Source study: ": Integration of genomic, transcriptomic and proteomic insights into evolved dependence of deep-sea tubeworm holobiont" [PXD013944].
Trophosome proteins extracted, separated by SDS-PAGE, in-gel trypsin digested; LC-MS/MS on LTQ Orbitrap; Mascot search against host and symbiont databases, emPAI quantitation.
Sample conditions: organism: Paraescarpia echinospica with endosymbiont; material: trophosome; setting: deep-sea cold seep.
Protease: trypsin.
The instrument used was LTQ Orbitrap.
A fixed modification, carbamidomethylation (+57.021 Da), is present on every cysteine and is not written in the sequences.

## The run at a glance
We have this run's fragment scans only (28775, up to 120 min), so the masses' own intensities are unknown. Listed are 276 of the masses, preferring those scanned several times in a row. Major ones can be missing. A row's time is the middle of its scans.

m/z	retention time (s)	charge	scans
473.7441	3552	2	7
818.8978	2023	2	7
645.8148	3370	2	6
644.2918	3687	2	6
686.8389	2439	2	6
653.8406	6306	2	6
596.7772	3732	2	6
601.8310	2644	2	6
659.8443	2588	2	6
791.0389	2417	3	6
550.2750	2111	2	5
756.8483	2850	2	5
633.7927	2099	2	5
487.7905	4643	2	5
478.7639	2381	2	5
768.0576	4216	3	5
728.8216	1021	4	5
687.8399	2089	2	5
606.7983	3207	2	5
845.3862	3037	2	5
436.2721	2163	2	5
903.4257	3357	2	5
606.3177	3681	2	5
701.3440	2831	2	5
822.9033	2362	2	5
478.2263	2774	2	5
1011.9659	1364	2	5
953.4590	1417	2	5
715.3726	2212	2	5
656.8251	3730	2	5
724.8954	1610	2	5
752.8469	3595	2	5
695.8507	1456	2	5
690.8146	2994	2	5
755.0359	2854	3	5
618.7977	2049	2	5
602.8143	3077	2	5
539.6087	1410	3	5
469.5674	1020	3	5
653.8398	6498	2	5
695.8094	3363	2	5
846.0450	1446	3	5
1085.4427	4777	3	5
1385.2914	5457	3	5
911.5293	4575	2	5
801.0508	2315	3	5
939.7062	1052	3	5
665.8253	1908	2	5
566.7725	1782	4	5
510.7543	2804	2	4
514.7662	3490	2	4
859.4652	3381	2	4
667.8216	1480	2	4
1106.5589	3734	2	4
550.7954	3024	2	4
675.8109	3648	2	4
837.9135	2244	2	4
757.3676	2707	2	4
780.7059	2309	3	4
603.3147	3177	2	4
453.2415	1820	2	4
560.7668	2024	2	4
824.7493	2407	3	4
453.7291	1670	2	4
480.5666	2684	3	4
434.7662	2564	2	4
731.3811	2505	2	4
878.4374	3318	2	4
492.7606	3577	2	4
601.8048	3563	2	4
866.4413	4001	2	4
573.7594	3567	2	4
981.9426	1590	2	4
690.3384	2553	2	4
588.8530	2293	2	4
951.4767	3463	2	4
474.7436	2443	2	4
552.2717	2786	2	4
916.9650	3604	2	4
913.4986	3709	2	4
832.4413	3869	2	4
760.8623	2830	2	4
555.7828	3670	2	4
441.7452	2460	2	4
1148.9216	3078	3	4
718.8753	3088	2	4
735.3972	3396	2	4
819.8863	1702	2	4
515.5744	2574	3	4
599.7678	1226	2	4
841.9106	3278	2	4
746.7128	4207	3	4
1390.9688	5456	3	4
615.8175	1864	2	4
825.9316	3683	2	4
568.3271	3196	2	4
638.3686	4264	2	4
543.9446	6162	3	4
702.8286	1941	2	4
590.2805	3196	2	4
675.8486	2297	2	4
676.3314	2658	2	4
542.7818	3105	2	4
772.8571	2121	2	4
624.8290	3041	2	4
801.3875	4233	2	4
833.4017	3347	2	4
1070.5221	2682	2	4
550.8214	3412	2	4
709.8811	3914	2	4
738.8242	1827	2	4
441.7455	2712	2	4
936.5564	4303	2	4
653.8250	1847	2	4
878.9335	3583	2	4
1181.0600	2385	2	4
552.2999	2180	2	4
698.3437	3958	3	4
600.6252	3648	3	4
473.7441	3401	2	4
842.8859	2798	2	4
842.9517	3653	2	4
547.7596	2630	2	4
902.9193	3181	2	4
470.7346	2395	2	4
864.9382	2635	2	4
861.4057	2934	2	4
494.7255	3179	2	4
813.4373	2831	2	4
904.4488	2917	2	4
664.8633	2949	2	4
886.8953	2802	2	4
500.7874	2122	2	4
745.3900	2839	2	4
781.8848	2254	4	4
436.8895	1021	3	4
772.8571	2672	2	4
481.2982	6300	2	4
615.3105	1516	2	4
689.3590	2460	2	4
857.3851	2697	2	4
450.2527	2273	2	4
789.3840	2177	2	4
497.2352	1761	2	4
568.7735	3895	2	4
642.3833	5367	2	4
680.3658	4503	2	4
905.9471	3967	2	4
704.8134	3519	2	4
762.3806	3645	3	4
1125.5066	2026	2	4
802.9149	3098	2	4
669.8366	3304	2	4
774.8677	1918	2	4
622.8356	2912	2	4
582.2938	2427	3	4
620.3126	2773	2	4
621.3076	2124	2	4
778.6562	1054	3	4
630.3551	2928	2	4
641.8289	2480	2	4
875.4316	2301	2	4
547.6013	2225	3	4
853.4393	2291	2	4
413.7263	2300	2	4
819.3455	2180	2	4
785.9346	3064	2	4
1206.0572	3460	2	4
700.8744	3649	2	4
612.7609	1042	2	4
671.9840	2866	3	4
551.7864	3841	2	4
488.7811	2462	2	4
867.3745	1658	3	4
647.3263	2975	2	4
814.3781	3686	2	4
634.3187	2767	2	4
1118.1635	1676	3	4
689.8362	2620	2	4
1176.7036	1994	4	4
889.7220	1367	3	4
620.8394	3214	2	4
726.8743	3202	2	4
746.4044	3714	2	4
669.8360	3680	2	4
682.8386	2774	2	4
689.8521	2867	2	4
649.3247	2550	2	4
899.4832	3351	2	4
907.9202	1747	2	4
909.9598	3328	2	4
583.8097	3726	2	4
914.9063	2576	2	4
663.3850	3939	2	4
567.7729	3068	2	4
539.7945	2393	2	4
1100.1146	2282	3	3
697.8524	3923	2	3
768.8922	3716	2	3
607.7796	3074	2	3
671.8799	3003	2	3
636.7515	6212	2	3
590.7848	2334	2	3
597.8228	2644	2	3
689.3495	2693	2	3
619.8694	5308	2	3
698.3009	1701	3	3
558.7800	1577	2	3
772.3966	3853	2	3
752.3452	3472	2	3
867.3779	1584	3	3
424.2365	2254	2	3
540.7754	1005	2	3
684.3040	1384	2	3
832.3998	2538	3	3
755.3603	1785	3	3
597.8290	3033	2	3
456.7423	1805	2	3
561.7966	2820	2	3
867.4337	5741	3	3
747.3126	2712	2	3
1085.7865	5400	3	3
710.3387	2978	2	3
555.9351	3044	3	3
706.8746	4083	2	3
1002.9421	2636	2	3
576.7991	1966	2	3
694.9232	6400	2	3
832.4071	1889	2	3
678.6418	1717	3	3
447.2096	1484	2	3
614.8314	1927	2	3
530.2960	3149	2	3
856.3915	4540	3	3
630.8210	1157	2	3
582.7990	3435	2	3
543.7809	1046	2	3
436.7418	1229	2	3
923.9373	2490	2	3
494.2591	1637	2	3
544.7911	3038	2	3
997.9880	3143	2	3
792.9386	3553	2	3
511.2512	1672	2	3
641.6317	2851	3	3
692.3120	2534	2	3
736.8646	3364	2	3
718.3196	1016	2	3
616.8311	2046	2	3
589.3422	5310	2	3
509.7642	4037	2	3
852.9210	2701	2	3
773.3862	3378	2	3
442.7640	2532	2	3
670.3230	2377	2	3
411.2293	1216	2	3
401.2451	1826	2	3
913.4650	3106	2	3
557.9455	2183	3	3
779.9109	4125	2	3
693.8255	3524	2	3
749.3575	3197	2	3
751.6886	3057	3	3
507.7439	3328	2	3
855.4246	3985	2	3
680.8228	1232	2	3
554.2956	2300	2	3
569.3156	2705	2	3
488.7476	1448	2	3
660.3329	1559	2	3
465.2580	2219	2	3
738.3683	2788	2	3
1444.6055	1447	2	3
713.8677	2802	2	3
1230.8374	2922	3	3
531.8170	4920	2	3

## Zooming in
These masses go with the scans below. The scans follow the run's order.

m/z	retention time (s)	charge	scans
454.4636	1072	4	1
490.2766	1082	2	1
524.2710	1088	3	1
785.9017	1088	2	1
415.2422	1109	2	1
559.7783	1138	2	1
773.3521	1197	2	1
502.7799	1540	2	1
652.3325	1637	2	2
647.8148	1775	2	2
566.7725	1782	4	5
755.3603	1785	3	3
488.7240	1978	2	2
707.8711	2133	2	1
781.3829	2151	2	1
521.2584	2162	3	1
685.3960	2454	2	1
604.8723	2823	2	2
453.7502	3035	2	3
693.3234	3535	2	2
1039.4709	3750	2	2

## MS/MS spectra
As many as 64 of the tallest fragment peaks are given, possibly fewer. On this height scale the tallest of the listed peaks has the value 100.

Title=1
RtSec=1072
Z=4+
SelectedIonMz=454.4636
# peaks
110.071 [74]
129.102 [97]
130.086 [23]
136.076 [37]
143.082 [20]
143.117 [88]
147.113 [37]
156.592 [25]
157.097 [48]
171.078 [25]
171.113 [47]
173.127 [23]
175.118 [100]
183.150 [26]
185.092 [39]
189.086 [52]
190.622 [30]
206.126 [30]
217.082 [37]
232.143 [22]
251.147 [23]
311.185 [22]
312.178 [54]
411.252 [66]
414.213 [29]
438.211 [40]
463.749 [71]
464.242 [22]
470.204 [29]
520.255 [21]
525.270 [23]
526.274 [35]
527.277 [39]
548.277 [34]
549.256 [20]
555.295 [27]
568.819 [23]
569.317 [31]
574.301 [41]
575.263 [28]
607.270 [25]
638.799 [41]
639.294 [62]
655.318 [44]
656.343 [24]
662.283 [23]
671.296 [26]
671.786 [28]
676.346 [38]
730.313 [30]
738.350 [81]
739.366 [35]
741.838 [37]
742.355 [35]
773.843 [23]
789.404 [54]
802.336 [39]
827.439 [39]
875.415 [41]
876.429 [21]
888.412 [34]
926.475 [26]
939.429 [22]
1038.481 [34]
Ion assignments: 110.071 (imm. H), 136.076 (imm. Y), 143.117 (a2), 156.592 (y2²⁺), 171.113 (b2), 175.118 (y1), 206.126 (y3²⁺), 312.178 (y2), 411.252 (y3), 438.211 (y7-CH4SO²⁺), 470.204 (y7²⁺), 526.274 (y4), 527.277 (y4 isotope), 655.318 (y5), 671.296 (y10-NH3²⁺), 730.313 (y11²⁺), 738.350 (y6-CH4SO), 741.838 (y12-CH4SO²⁺), 773.843 (y12²⁺), 802.336 (y6), 875.415 (b8), 1038.481 (y8-CH4SO)
Possible identities:
- VAPSTQQYHM[Oxidation]EDVHR via the M+1 peak: confident

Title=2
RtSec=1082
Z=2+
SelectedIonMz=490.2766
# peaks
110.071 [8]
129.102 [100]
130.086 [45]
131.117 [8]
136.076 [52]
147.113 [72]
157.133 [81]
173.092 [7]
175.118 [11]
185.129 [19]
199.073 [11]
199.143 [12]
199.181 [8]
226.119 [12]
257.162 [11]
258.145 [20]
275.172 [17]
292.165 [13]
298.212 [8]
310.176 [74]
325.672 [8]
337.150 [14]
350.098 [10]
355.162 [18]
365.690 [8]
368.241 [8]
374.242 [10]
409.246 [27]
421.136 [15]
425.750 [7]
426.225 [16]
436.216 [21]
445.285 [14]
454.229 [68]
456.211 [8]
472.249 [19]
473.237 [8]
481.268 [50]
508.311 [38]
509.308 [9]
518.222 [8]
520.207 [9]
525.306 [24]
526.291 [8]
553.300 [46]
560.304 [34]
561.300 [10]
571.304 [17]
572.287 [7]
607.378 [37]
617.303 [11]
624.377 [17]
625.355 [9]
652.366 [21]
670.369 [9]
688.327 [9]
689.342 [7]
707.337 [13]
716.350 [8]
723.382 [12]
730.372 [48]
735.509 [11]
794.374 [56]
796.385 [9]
Ion assignments: 129.102 (y1-H2O), 130.086 (y1-NH3), 136.076 (imm. Y), 147.113 (y1), 199.143 (int VV), 292.165 (y2-H2O), 298.212 (int VVV), 310.176 (y2), 355.162 (b3-H2O), 368.241 (y6²⁺), 409.246 (y3), 425.750 (y7²⁺), 454.229 (b4-H2O), 472.249 (b4), 481.268 (prec-H2O²⁺), 508.311 (y4), 553.300 (b5-H2O), 571.304 (b5), 607.378 (y5), 652.366 (b6-H2O), 670.369 (b6)
Possible identities:
- EDKVVVYK: confident

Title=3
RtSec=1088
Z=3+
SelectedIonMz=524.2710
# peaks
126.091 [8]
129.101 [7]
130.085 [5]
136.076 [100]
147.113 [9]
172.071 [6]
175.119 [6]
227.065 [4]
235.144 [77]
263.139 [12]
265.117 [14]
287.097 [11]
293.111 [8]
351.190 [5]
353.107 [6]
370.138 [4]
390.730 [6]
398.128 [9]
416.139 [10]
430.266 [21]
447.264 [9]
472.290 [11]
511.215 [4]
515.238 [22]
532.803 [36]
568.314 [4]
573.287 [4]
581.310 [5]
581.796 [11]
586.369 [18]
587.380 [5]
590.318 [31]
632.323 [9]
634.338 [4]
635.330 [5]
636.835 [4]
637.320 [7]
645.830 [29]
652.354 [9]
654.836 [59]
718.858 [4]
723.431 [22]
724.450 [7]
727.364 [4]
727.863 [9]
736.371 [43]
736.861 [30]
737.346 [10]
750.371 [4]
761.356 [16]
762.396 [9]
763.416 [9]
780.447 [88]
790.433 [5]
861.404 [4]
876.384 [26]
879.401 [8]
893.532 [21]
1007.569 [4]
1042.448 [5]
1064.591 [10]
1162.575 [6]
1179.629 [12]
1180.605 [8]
Ion assignments: 129.101 (y1-H2O), 130.085 (y1-NH3), 136.076 (imm. Y), 147.113 (y1), 172.071 (int GN), 235.144 (a2), 263.139 (b2), 265.117 (int YE-CO), 287.097 (int DGN), 293.111 (int YE), 351.190 (int GHR), 390.730 (y7²⁺), 416.139 (int EDGN), 430.266 (y4), 447.264 (y8²⁺), 532.803 (y10²⁺), 581.310 (y11-H2O²⁺), 581.796 (y11-NH3²⁺), 586.369 (y5), 590.318 (y11²⁺), 645.830 (y12-H2O²⁺), 654.836 (y12²⁺), 723.431 (y6), 727.364 (y13-H2O²⁺), 727.863 (y13-NH3²⁺), 736.371 (y13²⁺), 763.416 (y7-NH3), 780.447 (y7), 893.532 (y8), 1007.569 (y9), 1064.591 (y10), 1162.575 (y11-NH3), 1179.629 (y11)
Possible identities:
- VYEDGNIGHRPSVK: confident

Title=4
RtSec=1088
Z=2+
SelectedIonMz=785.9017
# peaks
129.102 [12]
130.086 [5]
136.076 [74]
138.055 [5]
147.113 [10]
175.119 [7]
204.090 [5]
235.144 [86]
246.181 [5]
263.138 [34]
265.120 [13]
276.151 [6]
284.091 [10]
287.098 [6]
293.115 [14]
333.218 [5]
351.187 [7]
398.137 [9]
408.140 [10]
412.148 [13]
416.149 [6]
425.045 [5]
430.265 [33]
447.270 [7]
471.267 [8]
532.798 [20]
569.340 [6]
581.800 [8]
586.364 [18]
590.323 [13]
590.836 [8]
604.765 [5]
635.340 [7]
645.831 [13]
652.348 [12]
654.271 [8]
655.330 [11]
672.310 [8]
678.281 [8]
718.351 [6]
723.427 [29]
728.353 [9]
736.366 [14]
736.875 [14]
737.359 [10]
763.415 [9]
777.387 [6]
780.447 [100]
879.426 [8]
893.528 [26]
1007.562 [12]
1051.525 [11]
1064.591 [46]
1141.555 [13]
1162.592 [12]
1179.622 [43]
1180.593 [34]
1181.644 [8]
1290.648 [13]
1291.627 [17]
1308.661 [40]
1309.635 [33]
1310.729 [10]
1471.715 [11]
Same neutral mass as scan 3, in a different charge state and at about the same time. Recurring here: scan 3's y8, y8²⁺, y9, y10, y10²⁺, y11, y11²⁺ and y13²⁺.
Ion assignments: 129.102 (y1-H2O), 130.086 (y1-NH3), 136.076 (imm. Y), 147.113 (y1), 235.144 (a2), 246.181 (y2), 263.138 (b2), 265.120 (int YE-CO), 287.098 (int DGN), 293.115 (int YE), 333.218 (y3), 351.187 (int GHR), 408.140 (int YED), 430.265 (y4), 447.270 (y8²⁺), 532.798 (y10²⁺), 569.340 (y5-NH3), 581.800 (y11-NH3²⁺), 586.364 (y5), 590.323 (y11²⁺), 645.831 (y12-H2O²⁺), 678.281 (b6), 723.427 (y6), 736.366 (y13²⁺), 763.415 (y7-NH3), 777.387 (prec-NH3²⁺), 780.447 (y7), 893.528 (y8), 1007.562 (y9), 1064.591 (y10), 1141.555 (b10), 1162.592 (y11-NH3), 1179.622 (y11), 1290.648 (y12-H2O), 1291.627 (y12-NH3), 1308.661 (y12), 1471.715 (y13)
Possible identities:
- VYEDGNIGHRPSVK: confident

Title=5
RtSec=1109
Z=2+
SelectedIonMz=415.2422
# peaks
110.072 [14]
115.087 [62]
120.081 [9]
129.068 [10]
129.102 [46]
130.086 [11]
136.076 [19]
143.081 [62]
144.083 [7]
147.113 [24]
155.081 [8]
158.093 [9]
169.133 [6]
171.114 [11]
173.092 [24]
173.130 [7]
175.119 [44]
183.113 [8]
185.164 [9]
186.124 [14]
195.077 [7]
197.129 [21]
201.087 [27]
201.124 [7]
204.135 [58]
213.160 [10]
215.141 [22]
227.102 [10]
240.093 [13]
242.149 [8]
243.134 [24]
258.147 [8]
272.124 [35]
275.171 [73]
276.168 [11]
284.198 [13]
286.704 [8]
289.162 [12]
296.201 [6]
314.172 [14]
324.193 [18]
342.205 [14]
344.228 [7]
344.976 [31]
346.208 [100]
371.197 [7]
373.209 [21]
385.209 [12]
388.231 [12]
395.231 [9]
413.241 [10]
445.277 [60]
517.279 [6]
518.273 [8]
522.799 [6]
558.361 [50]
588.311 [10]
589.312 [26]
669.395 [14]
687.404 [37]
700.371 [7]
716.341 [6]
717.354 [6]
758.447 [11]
Ion assignments: 115.087 (a2), 129.102 (y1-H2O), 130.086 (y1-NH3), 143.081 (b2), 144.083 (b2 isotope), 147.113 (y1), 171.114 (int VA), 173.092 (int AE-CO), 185.164 (int LV-CO), 186.124 (y2-H2O), 201.087 (int AE), 204.135 (y2), 213.160 (int LV), 215.141 (int EL-CO), 242.149 (int VAA), 243.134 (int EL), 258.147 (y3-NH3), 272.124 (b3), 275.171 (y3), 284.198 (int LVA), 314.172 (int AEL), 324.193 (int ELV-H2O), 342.205 (int ELV), 346.208 (y4), 385.209 (b4), 413.241 (int AELV), 445.277 (y5), 558.361 (y6), 669.395 (y7-H2O), 687.404 (y7), 758.447 (y8)
Possible identities:
- AAELVAAGK: confident

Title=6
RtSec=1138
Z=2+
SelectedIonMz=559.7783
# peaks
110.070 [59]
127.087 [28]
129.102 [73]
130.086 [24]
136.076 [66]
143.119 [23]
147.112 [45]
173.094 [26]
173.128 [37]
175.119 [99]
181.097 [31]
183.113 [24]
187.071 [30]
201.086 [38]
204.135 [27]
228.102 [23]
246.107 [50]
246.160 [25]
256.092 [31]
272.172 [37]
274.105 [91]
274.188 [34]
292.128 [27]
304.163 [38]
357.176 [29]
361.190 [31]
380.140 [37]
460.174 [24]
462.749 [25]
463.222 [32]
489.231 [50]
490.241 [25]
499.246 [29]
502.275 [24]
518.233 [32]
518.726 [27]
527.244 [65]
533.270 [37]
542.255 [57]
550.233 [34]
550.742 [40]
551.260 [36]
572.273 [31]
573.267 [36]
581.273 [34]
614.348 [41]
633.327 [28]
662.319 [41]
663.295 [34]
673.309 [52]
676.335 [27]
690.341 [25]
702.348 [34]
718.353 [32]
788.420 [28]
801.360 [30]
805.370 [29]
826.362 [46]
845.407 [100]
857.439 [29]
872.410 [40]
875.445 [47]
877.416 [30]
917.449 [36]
Ion assignments: no ion series assigned
Possible identities: no peptide assigned

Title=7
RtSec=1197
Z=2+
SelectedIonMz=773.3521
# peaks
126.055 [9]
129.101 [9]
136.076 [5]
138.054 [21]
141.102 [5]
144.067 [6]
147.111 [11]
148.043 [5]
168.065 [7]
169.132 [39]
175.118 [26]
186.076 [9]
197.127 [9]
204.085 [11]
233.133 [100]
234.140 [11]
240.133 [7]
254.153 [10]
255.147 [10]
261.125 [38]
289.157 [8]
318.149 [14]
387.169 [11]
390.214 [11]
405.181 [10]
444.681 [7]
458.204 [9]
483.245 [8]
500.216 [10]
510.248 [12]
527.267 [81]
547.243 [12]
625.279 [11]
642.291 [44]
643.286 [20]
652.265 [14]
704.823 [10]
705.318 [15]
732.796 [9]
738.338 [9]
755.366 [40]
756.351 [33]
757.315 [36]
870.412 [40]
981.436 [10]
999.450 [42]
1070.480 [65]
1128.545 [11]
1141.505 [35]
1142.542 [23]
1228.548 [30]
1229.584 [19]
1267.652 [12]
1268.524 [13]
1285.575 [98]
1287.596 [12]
Ion assignments: 175.118 (y1), 197.127 (b2-CH4SO), 233.133 (a2), 261.125 (b2), 289.157 (y2), 318.149 (b3), 387.169 (b4-H2O), 390.214 (y3), 405.181 (b4), 458.204 (b5-H2O), 510.248 (y4-NH3), 527.267 (y4), 625.279 (y5-NH3), 642.291 (y5), 643.286 (y12²⁺), 757.315 (y6), 870.412 (y7), 981.436 (y8-H2O), 999.450 (y8), 1070.480 (y9), 1141.505 (y10), 1228.548 (y11), 1285.575 (y12)
Possible identities:
- M[Oxidation]IGSAAEIDDHTNR: confident

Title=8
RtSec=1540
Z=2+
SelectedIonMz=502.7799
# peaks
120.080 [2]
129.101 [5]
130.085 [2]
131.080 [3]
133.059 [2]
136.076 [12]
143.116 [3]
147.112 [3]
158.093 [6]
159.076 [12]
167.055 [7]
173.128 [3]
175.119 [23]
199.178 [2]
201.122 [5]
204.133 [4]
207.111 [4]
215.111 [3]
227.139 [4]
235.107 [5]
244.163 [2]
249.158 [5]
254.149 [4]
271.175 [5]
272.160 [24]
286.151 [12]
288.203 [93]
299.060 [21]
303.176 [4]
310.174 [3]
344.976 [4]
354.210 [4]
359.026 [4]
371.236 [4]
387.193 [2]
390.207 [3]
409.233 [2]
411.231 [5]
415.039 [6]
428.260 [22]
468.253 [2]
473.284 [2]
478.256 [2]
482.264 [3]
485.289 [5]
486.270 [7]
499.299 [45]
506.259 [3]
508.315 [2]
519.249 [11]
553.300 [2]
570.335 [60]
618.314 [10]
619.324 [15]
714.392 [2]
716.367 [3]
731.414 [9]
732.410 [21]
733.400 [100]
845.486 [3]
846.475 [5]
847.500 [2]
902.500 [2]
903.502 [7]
Ion assignments: 131.080 (a2), 136.076 (imm. Y), 158.093 (y1-NH3), 159.076 (b2), 175.119 (y1), 207.111 (int YA-CO), 235.107 (int YA), 244.163 (a3), 254.149 (b3-H2O), 272.160 (b3), 354.210 (y3-NH3), 371.236 (y3), 411.231 (y4-NH3), 428.260 (y4), 499.299 (y5), 506.259 (b5), 553.300 (y6-NH3), 570.335 (y6), 716.367 (y7-NH3), 733.400 (y7), 846.475 (y8), 903.502 (y9)
Possible identities:
- TGIYAAGPVR: confident

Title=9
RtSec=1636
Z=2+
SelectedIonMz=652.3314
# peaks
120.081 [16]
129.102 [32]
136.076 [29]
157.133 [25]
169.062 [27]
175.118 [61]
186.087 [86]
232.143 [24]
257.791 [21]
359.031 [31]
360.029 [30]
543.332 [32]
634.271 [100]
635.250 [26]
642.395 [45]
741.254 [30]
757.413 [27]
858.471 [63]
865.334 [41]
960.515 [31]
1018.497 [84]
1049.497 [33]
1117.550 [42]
Ion assignments: 169.062 (b2-NH3), 175.118 (y1), 186.087 (b2), 642.395 (y6), 757.413 (y7), 858.471 (y8), 1018.497 (y9), 1117.550 (y10)
Possible identities:
- GQVCTDLGSPIR via the M+1 peak: confident

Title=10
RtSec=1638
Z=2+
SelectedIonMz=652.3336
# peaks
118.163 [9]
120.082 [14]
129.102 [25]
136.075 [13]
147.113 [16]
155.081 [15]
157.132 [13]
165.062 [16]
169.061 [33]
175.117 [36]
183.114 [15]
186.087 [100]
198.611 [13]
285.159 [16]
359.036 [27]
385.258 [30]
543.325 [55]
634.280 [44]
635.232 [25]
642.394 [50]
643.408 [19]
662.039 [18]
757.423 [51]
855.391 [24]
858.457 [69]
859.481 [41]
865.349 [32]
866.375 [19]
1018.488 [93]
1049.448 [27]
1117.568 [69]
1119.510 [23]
Ion assignments: 169.061 (b2-NH3), 175.117 (y1), 186.087 (b2), 285.159 (b3), 385.258 (y3), 642.394 (y6), 757.423 (y7), 858.457 (y8), 1018.488 (y9), 1117.568 (y10)
Possible identities:
- GQVCTDLGSPIR via the M+1 peak: probable

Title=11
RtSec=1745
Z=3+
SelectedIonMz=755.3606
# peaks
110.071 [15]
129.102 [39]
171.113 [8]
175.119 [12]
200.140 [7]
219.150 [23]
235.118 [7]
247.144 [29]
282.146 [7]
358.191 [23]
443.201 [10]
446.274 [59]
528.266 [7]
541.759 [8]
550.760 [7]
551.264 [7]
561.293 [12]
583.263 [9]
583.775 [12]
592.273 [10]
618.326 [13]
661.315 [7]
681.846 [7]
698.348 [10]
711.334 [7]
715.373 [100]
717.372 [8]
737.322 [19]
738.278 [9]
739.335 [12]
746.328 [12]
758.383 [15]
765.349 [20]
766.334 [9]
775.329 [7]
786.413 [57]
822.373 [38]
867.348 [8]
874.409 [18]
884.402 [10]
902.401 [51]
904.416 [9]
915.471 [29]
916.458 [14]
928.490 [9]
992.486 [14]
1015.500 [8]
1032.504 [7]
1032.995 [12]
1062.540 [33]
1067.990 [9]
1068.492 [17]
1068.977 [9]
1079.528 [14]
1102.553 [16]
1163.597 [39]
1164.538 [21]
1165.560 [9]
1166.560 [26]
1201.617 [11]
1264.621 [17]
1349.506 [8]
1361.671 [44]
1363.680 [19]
Ion assignments: 110.071 (imm. H), 175.119 (y1), 200.140 (b2), 541.759 (b10-H2O²⁺), 550.760 (b10²⁺), 551.264 (b10²⁺ isotope), 592.273 (b11-H2O²⁺), 739.335 (b13²⁺), 765.349 (b7), 766.334 (b14-NH3²⁺), 874.409 (a8), 884.402 (b8-H2O), 902.401 (b8)
Possible identities:
- KAEEYGSHPTTFEAPGDGVIR via the M+3 peak: possible

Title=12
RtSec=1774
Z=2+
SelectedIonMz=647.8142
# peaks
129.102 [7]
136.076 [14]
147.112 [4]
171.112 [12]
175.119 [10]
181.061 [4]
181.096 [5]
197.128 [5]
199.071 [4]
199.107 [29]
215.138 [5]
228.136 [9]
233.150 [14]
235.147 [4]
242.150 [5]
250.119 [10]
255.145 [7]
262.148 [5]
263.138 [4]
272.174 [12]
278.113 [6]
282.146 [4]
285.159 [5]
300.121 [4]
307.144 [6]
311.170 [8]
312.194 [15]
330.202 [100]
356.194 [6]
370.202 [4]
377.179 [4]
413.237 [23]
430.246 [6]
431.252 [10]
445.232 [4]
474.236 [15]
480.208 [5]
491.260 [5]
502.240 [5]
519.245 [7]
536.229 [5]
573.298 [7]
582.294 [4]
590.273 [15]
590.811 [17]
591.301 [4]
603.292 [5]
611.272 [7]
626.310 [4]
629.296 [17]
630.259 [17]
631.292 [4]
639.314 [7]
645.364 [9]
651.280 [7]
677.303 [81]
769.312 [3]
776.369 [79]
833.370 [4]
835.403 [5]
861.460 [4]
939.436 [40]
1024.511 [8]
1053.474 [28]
Ion assignments: 136.076 (imm. Y), 175.119 (y1), 242.150 (b3), 255.145 (y2-NH3), 272.174 (y2), 356.194 (b4), 430.246 (y4), 590.273 (y5), 603.292 (y11-H2O²⁺), 677.303 (y6), 776.369 (y7), 939.436 (y8), 1053.474 (y9)
Possible identities:
- AGLNYVSCSAPR: confident

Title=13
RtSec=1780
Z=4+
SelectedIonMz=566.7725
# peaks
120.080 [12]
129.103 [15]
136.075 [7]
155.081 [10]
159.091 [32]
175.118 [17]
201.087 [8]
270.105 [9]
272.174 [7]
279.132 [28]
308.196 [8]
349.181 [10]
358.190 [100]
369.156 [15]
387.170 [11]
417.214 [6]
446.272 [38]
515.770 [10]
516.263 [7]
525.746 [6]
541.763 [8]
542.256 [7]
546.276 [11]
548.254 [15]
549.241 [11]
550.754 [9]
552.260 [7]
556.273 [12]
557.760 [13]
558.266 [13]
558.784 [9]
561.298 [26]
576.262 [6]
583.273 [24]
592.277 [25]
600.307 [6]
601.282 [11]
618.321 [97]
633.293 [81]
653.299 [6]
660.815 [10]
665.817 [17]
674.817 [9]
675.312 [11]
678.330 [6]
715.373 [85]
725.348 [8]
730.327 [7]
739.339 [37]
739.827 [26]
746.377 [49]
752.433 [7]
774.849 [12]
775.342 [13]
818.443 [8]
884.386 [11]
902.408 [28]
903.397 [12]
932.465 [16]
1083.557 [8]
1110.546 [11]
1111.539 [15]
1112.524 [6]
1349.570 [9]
Ion assignments: 120.080 (imm. F), 136.075 (imm. Y), 175.118 (y1), 550.754 (b10²⁺), 592.277 (b11-H2O²⁺), 601.282 (b11²⁺), 665.817 (b12-H2O²⁺), 674.817 (b12²⁺), 730.327 (b13-H2O²⁺), 739.339 (b13²⁺), 774.849 (b14²⁺), 884.386 (b8-H2O), 902.408 (b8)
Possible identities:
- KAEEYGSHPTTFEAPGDGVIR via the M+3 peak: possible

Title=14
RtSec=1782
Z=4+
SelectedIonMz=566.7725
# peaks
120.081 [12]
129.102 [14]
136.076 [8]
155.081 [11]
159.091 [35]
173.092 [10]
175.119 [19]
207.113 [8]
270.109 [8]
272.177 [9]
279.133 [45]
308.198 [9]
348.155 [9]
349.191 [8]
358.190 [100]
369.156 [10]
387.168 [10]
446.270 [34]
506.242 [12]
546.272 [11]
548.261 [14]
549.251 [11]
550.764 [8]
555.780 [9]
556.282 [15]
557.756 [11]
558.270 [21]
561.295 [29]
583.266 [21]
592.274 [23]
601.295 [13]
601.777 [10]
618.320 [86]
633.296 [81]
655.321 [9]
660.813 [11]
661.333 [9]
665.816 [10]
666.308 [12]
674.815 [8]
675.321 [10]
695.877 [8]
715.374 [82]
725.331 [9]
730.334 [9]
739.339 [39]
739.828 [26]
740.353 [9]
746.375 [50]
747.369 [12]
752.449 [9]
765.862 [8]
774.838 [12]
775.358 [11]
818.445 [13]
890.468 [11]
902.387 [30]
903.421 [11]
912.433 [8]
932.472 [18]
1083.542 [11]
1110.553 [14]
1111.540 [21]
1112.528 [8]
Ion assignments: no ion series assigned
Possible identities: unassigned

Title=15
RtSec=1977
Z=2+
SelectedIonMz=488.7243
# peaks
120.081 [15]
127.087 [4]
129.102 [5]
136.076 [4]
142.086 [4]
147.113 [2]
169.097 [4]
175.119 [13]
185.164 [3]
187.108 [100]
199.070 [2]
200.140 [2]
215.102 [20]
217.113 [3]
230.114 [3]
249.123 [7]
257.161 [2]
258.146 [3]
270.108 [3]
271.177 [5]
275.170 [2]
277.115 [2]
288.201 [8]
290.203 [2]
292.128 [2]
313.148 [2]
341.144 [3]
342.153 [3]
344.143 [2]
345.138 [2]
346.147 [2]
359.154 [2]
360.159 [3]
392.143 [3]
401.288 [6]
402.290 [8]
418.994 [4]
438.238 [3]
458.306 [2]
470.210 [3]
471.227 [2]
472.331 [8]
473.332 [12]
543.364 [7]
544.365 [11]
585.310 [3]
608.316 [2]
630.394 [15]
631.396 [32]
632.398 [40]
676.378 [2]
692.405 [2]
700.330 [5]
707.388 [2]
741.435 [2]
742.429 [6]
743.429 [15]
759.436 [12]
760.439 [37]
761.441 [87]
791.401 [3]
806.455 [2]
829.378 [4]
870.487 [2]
Ion assignments: 120.081 (imm. F), 129.102 (y1-H2O), 136.076 (imm. Y), 147.113 (y1), 249.123 (a2), 257.161 (y2-H2O), 258.146 (y2-NH3), 275.170 (y2), 277.115 (b2), 342.153 (y5-NH3²⁺), 392.143 (b3), 438.238 (y3), 585.310 (y4), 700.330 (y5), 829.378 (y6)
Possible identities:
- FEDFYQK: probable

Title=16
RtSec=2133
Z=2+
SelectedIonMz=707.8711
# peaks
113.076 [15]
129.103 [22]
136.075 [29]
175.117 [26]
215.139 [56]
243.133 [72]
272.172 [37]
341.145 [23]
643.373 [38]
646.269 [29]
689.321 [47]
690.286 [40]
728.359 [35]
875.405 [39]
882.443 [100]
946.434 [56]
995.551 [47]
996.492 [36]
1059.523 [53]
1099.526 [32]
Ion assignments: 175.117 (y1), 215.139 (a2), 243.133 (b2), 272.172 (y2), 728.359 (y6), 875.405 (y7), 882.443 (y8-CH4SO), 946.434 (y8), 1059.523 (y9)
Possible identities:
- ELILAM[Oxidation]QQEAPR: confident

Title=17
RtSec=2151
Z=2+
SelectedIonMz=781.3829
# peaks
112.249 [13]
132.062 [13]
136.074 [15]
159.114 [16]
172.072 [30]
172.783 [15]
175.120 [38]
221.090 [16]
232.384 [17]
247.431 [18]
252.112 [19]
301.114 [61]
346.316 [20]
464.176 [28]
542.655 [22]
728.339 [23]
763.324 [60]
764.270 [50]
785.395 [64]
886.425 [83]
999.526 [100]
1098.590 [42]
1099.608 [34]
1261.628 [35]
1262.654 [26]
Ion assignments: 136.074 (imm. Y), 172.072 (b2), 175.120 (y1), 301.114 (b3), 464.176 (b4), 785.395 (y7), 886.425 (y8), 999.526 (y9), 1098.590 (y10)
Possible identities:
- NGEYVLTGLSHTDR: confident

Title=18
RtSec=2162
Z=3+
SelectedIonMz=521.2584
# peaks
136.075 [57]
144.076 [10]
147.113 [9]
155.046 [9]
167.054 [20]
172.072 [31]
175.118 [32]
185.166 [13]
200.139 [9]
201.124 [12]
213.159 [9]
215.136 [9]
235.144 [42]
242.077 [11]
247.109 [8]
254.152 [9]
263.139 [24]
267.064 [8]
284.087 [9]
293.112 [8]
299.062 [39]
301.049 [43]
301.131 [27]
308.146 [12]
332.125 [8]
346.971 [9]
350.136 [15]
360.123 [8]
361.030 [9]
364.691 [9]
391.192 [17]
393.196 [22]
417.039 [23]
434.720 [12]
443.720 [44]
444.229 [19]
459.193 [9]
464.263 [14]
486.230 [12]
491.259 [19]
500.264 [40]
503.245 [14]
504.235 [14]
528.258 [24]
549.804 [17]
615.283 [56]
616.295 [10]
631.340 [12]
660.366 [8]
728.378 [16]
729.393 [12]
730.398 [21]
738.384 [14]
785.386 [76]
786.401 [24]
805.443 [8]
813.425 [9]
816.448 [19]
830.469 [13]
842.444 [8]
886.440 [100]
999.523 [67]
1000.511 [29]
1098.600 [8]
The same neutral mass as scan 17, at another charge and at about the same time. The peaks in common include scan 17's b2, y1, y7, y8, y9 and y10.
Ion assignments: 136.075 (imm. Y), 144.076 (a2), 155.046 (b2-NH3), 172.072 (b2), 175.118 (y1), 185.166 (int VL-CO), 201.124 (int LS), 213.159 (int VL), 235.144 (int YV-CO), 263.139 (int YV), 284.087 (b3-NH3), 293.112 (int EY), 308.146 (y5²⁺), 332.125 (int GEY-H2O), 350.136 (int GEY), 364.691 (y6²⁺), 391.192 (y3), 393.196 (y7²⁺), 434.720 (y8-H2O²⁺), 443.720 (y8²⁺), 491.259 (y9-H2O²⁺), 500.264 (y9²⁺), 528.258 (y4), 549.804 (y10²⁺), 615.283 (y5), 631.340 (y11²⁺), 728.378 (y6), 785.386 (y7), 886.440 (y8), 999.523 (y9), 1098.600 (y10)
Possible identities:
- NGEYVLTGLSHTDR: confident

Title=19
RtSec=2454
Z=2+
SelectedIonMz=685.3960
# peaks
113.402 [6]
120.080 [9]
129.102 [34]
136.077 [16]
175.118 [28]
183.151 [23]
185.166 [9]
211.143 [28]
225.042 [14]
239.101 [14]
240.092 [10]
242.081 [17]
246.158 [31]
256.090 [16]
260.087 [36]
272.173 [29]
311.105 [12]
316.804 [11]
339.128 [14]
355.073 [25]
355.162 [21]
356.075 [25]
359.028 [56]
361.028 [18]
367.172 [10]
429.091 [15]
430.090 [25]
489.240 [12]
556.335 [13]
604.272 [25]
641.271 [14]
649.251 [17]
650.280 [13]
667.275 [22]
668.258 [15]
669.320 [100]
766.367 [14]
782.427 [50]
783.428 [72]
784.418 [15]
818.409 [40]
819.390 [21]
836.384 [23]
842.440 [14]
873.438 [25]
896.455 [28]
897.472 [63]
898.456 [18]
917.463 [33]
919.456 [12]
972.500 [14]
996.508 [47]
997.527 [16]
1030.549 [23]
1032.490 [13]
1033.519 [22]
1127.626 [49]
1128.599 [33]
Ion assignments: 175.118 (y1), 246.158 (y2), 489.240 (y5), 604.272 (y6), 818.409 (y8), 917.463 (y9), 1030.549 (y10), 1127.626 (y11)
Possible identities:
- KLPLVTIDGADAR via the M+1 peak: confident

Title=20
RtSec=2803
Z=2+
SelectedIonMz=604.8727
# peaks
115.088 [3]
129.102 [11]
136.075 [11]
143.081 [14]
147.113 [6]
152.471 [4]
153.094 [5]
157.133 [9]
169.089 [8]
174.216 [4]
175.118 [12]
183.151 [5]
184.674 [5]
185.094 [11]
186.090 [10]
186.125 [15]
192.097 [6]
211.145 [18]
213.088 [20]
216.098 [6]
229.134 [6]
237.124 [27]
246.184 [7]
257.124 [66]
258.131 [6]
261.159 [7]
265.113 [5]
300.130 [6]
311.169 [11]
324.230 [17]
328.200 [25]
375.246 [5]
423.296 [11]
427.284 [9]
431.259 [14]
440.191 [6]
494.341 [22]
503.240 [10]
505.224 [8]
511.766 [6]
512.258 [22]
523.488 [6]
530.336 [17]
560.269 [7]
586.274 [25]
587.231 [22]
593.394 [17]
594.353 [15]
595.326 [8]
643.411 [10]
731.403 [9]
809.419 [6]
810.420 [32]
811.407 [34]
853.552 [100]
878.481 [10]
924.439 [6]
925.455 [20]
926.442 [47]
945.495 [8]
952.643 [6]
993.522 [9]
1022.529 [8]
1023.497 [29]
Ion assignments: 115.088 (a2), 129.102 (y1-H2O), 143.081 (b2), 147.113 (y1), 257.124 (b3), 261.159 (y2), 311.169 (int NVP), 324.230 (int PLI), 423.296 (int VPLI), 427.284 (y8²⁺), 431.259 (y4), 530.336 (y5), 643.411 (y6), 853.552 (y8)
Possible identities:
- AANVPLIVAVNK: confident

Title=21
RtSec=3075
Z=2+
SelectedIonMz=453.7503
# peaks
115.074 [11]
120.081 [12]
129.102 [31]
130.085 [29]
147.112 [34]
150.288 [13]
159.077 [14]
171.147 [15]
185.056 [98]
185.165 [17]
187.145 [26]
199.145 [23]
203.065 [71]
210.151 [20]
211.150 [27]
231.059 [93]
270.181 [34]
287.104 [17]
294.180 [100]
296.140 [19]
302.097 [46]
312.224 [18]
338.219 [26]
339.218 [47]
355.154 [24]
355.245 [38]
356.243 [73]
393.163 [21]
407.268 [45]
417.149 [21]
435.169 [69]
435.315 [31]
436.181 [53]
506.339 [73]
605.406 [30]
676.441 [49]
Ion assignments: 120.081 (imm. F), 129.102 (y1-H2O), 130.085 (y1-NH3), 147.112 (y1), 294.180 (y2), 302.097 (b3), 407.268 (y3), 506.339 (y4), 605.406 (y5)
Possible identities:
- EDGVVLFK: probable

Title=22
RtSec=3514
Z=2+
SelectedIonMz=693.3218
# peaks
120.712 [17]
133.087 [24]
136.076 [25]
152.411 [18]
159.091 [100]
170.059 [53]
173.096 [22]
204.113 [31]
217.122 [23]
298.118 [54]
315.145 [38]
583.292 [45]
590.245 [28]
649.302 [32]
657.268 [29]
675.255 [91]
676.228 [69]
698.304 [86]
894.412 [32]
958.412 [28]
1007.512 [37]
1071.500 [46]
Ion assignments: no ion series assigned
Possible identities: not identified

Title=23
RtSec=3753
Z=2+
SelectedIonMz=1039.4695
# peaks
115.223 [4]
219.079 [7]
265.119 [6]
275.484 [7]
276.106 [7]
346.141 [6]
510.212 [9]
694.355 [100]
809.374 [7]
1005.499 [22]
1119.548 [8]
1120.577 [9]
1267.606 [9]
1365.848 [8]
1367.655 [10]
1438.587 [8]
Ion assignments: 219.079 (int AM[Oxidation]), 265.119 (a2), 346.141 (b3-H2O), 694.355 (y6), 809.374 (y7), 1005.499 (y9), 1119.548 (y10), 1367.655 (y12)
Possible identities:
- EYAM[Oxidation]QATFNPVDPSFSTR via the M+1 peak: probable

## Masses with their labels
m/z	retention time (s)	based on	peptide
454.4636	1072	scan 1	VAPSTQQYHM[Oxidation]EDVHR via the M+1 peak
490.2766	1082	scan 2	EDKVVVYK
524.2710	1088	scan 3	VYEDGNIGHRPSVK
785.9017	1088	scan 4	VYEDGNIGHRPSVK
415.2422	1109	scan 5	AAELVAAGK
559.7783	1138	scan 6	not assigned
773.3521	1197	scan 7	M[Oxidation]IGSAAEIDDHTNR
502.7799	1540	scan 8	TGIYAAGPVR
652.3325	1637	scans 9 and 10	GQVCTDLGSPIR via the M+1 peak
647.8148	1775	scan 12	AGLNYVSCSAPR
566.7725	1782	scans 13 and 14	KAEEYGSHPTTFEAPGDGVIR via the M+3 peak (uncertain)
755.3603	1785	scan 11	KAEEYGSHPTTFEAPGDGVIR via the M+3 peak (uncertain)
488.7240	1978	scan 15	FEDFYQK
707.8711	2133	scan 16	ELILAM[Oxidation]QQEAPR
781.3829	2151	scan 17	NGEYVLTGLSHTDR
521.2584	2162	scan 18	NGEYVLTGLSHTDR
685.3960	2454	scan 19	KLPLVTIDGADAR via the M+1 peak
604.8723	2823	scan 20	AANVPLIVAVNK
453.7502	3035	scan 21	EDGVVLFK
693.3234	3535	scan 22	not assigned
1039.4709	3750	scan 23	EYAM[Oxidation]QATFNPVDPSFSTR via the M+1 peak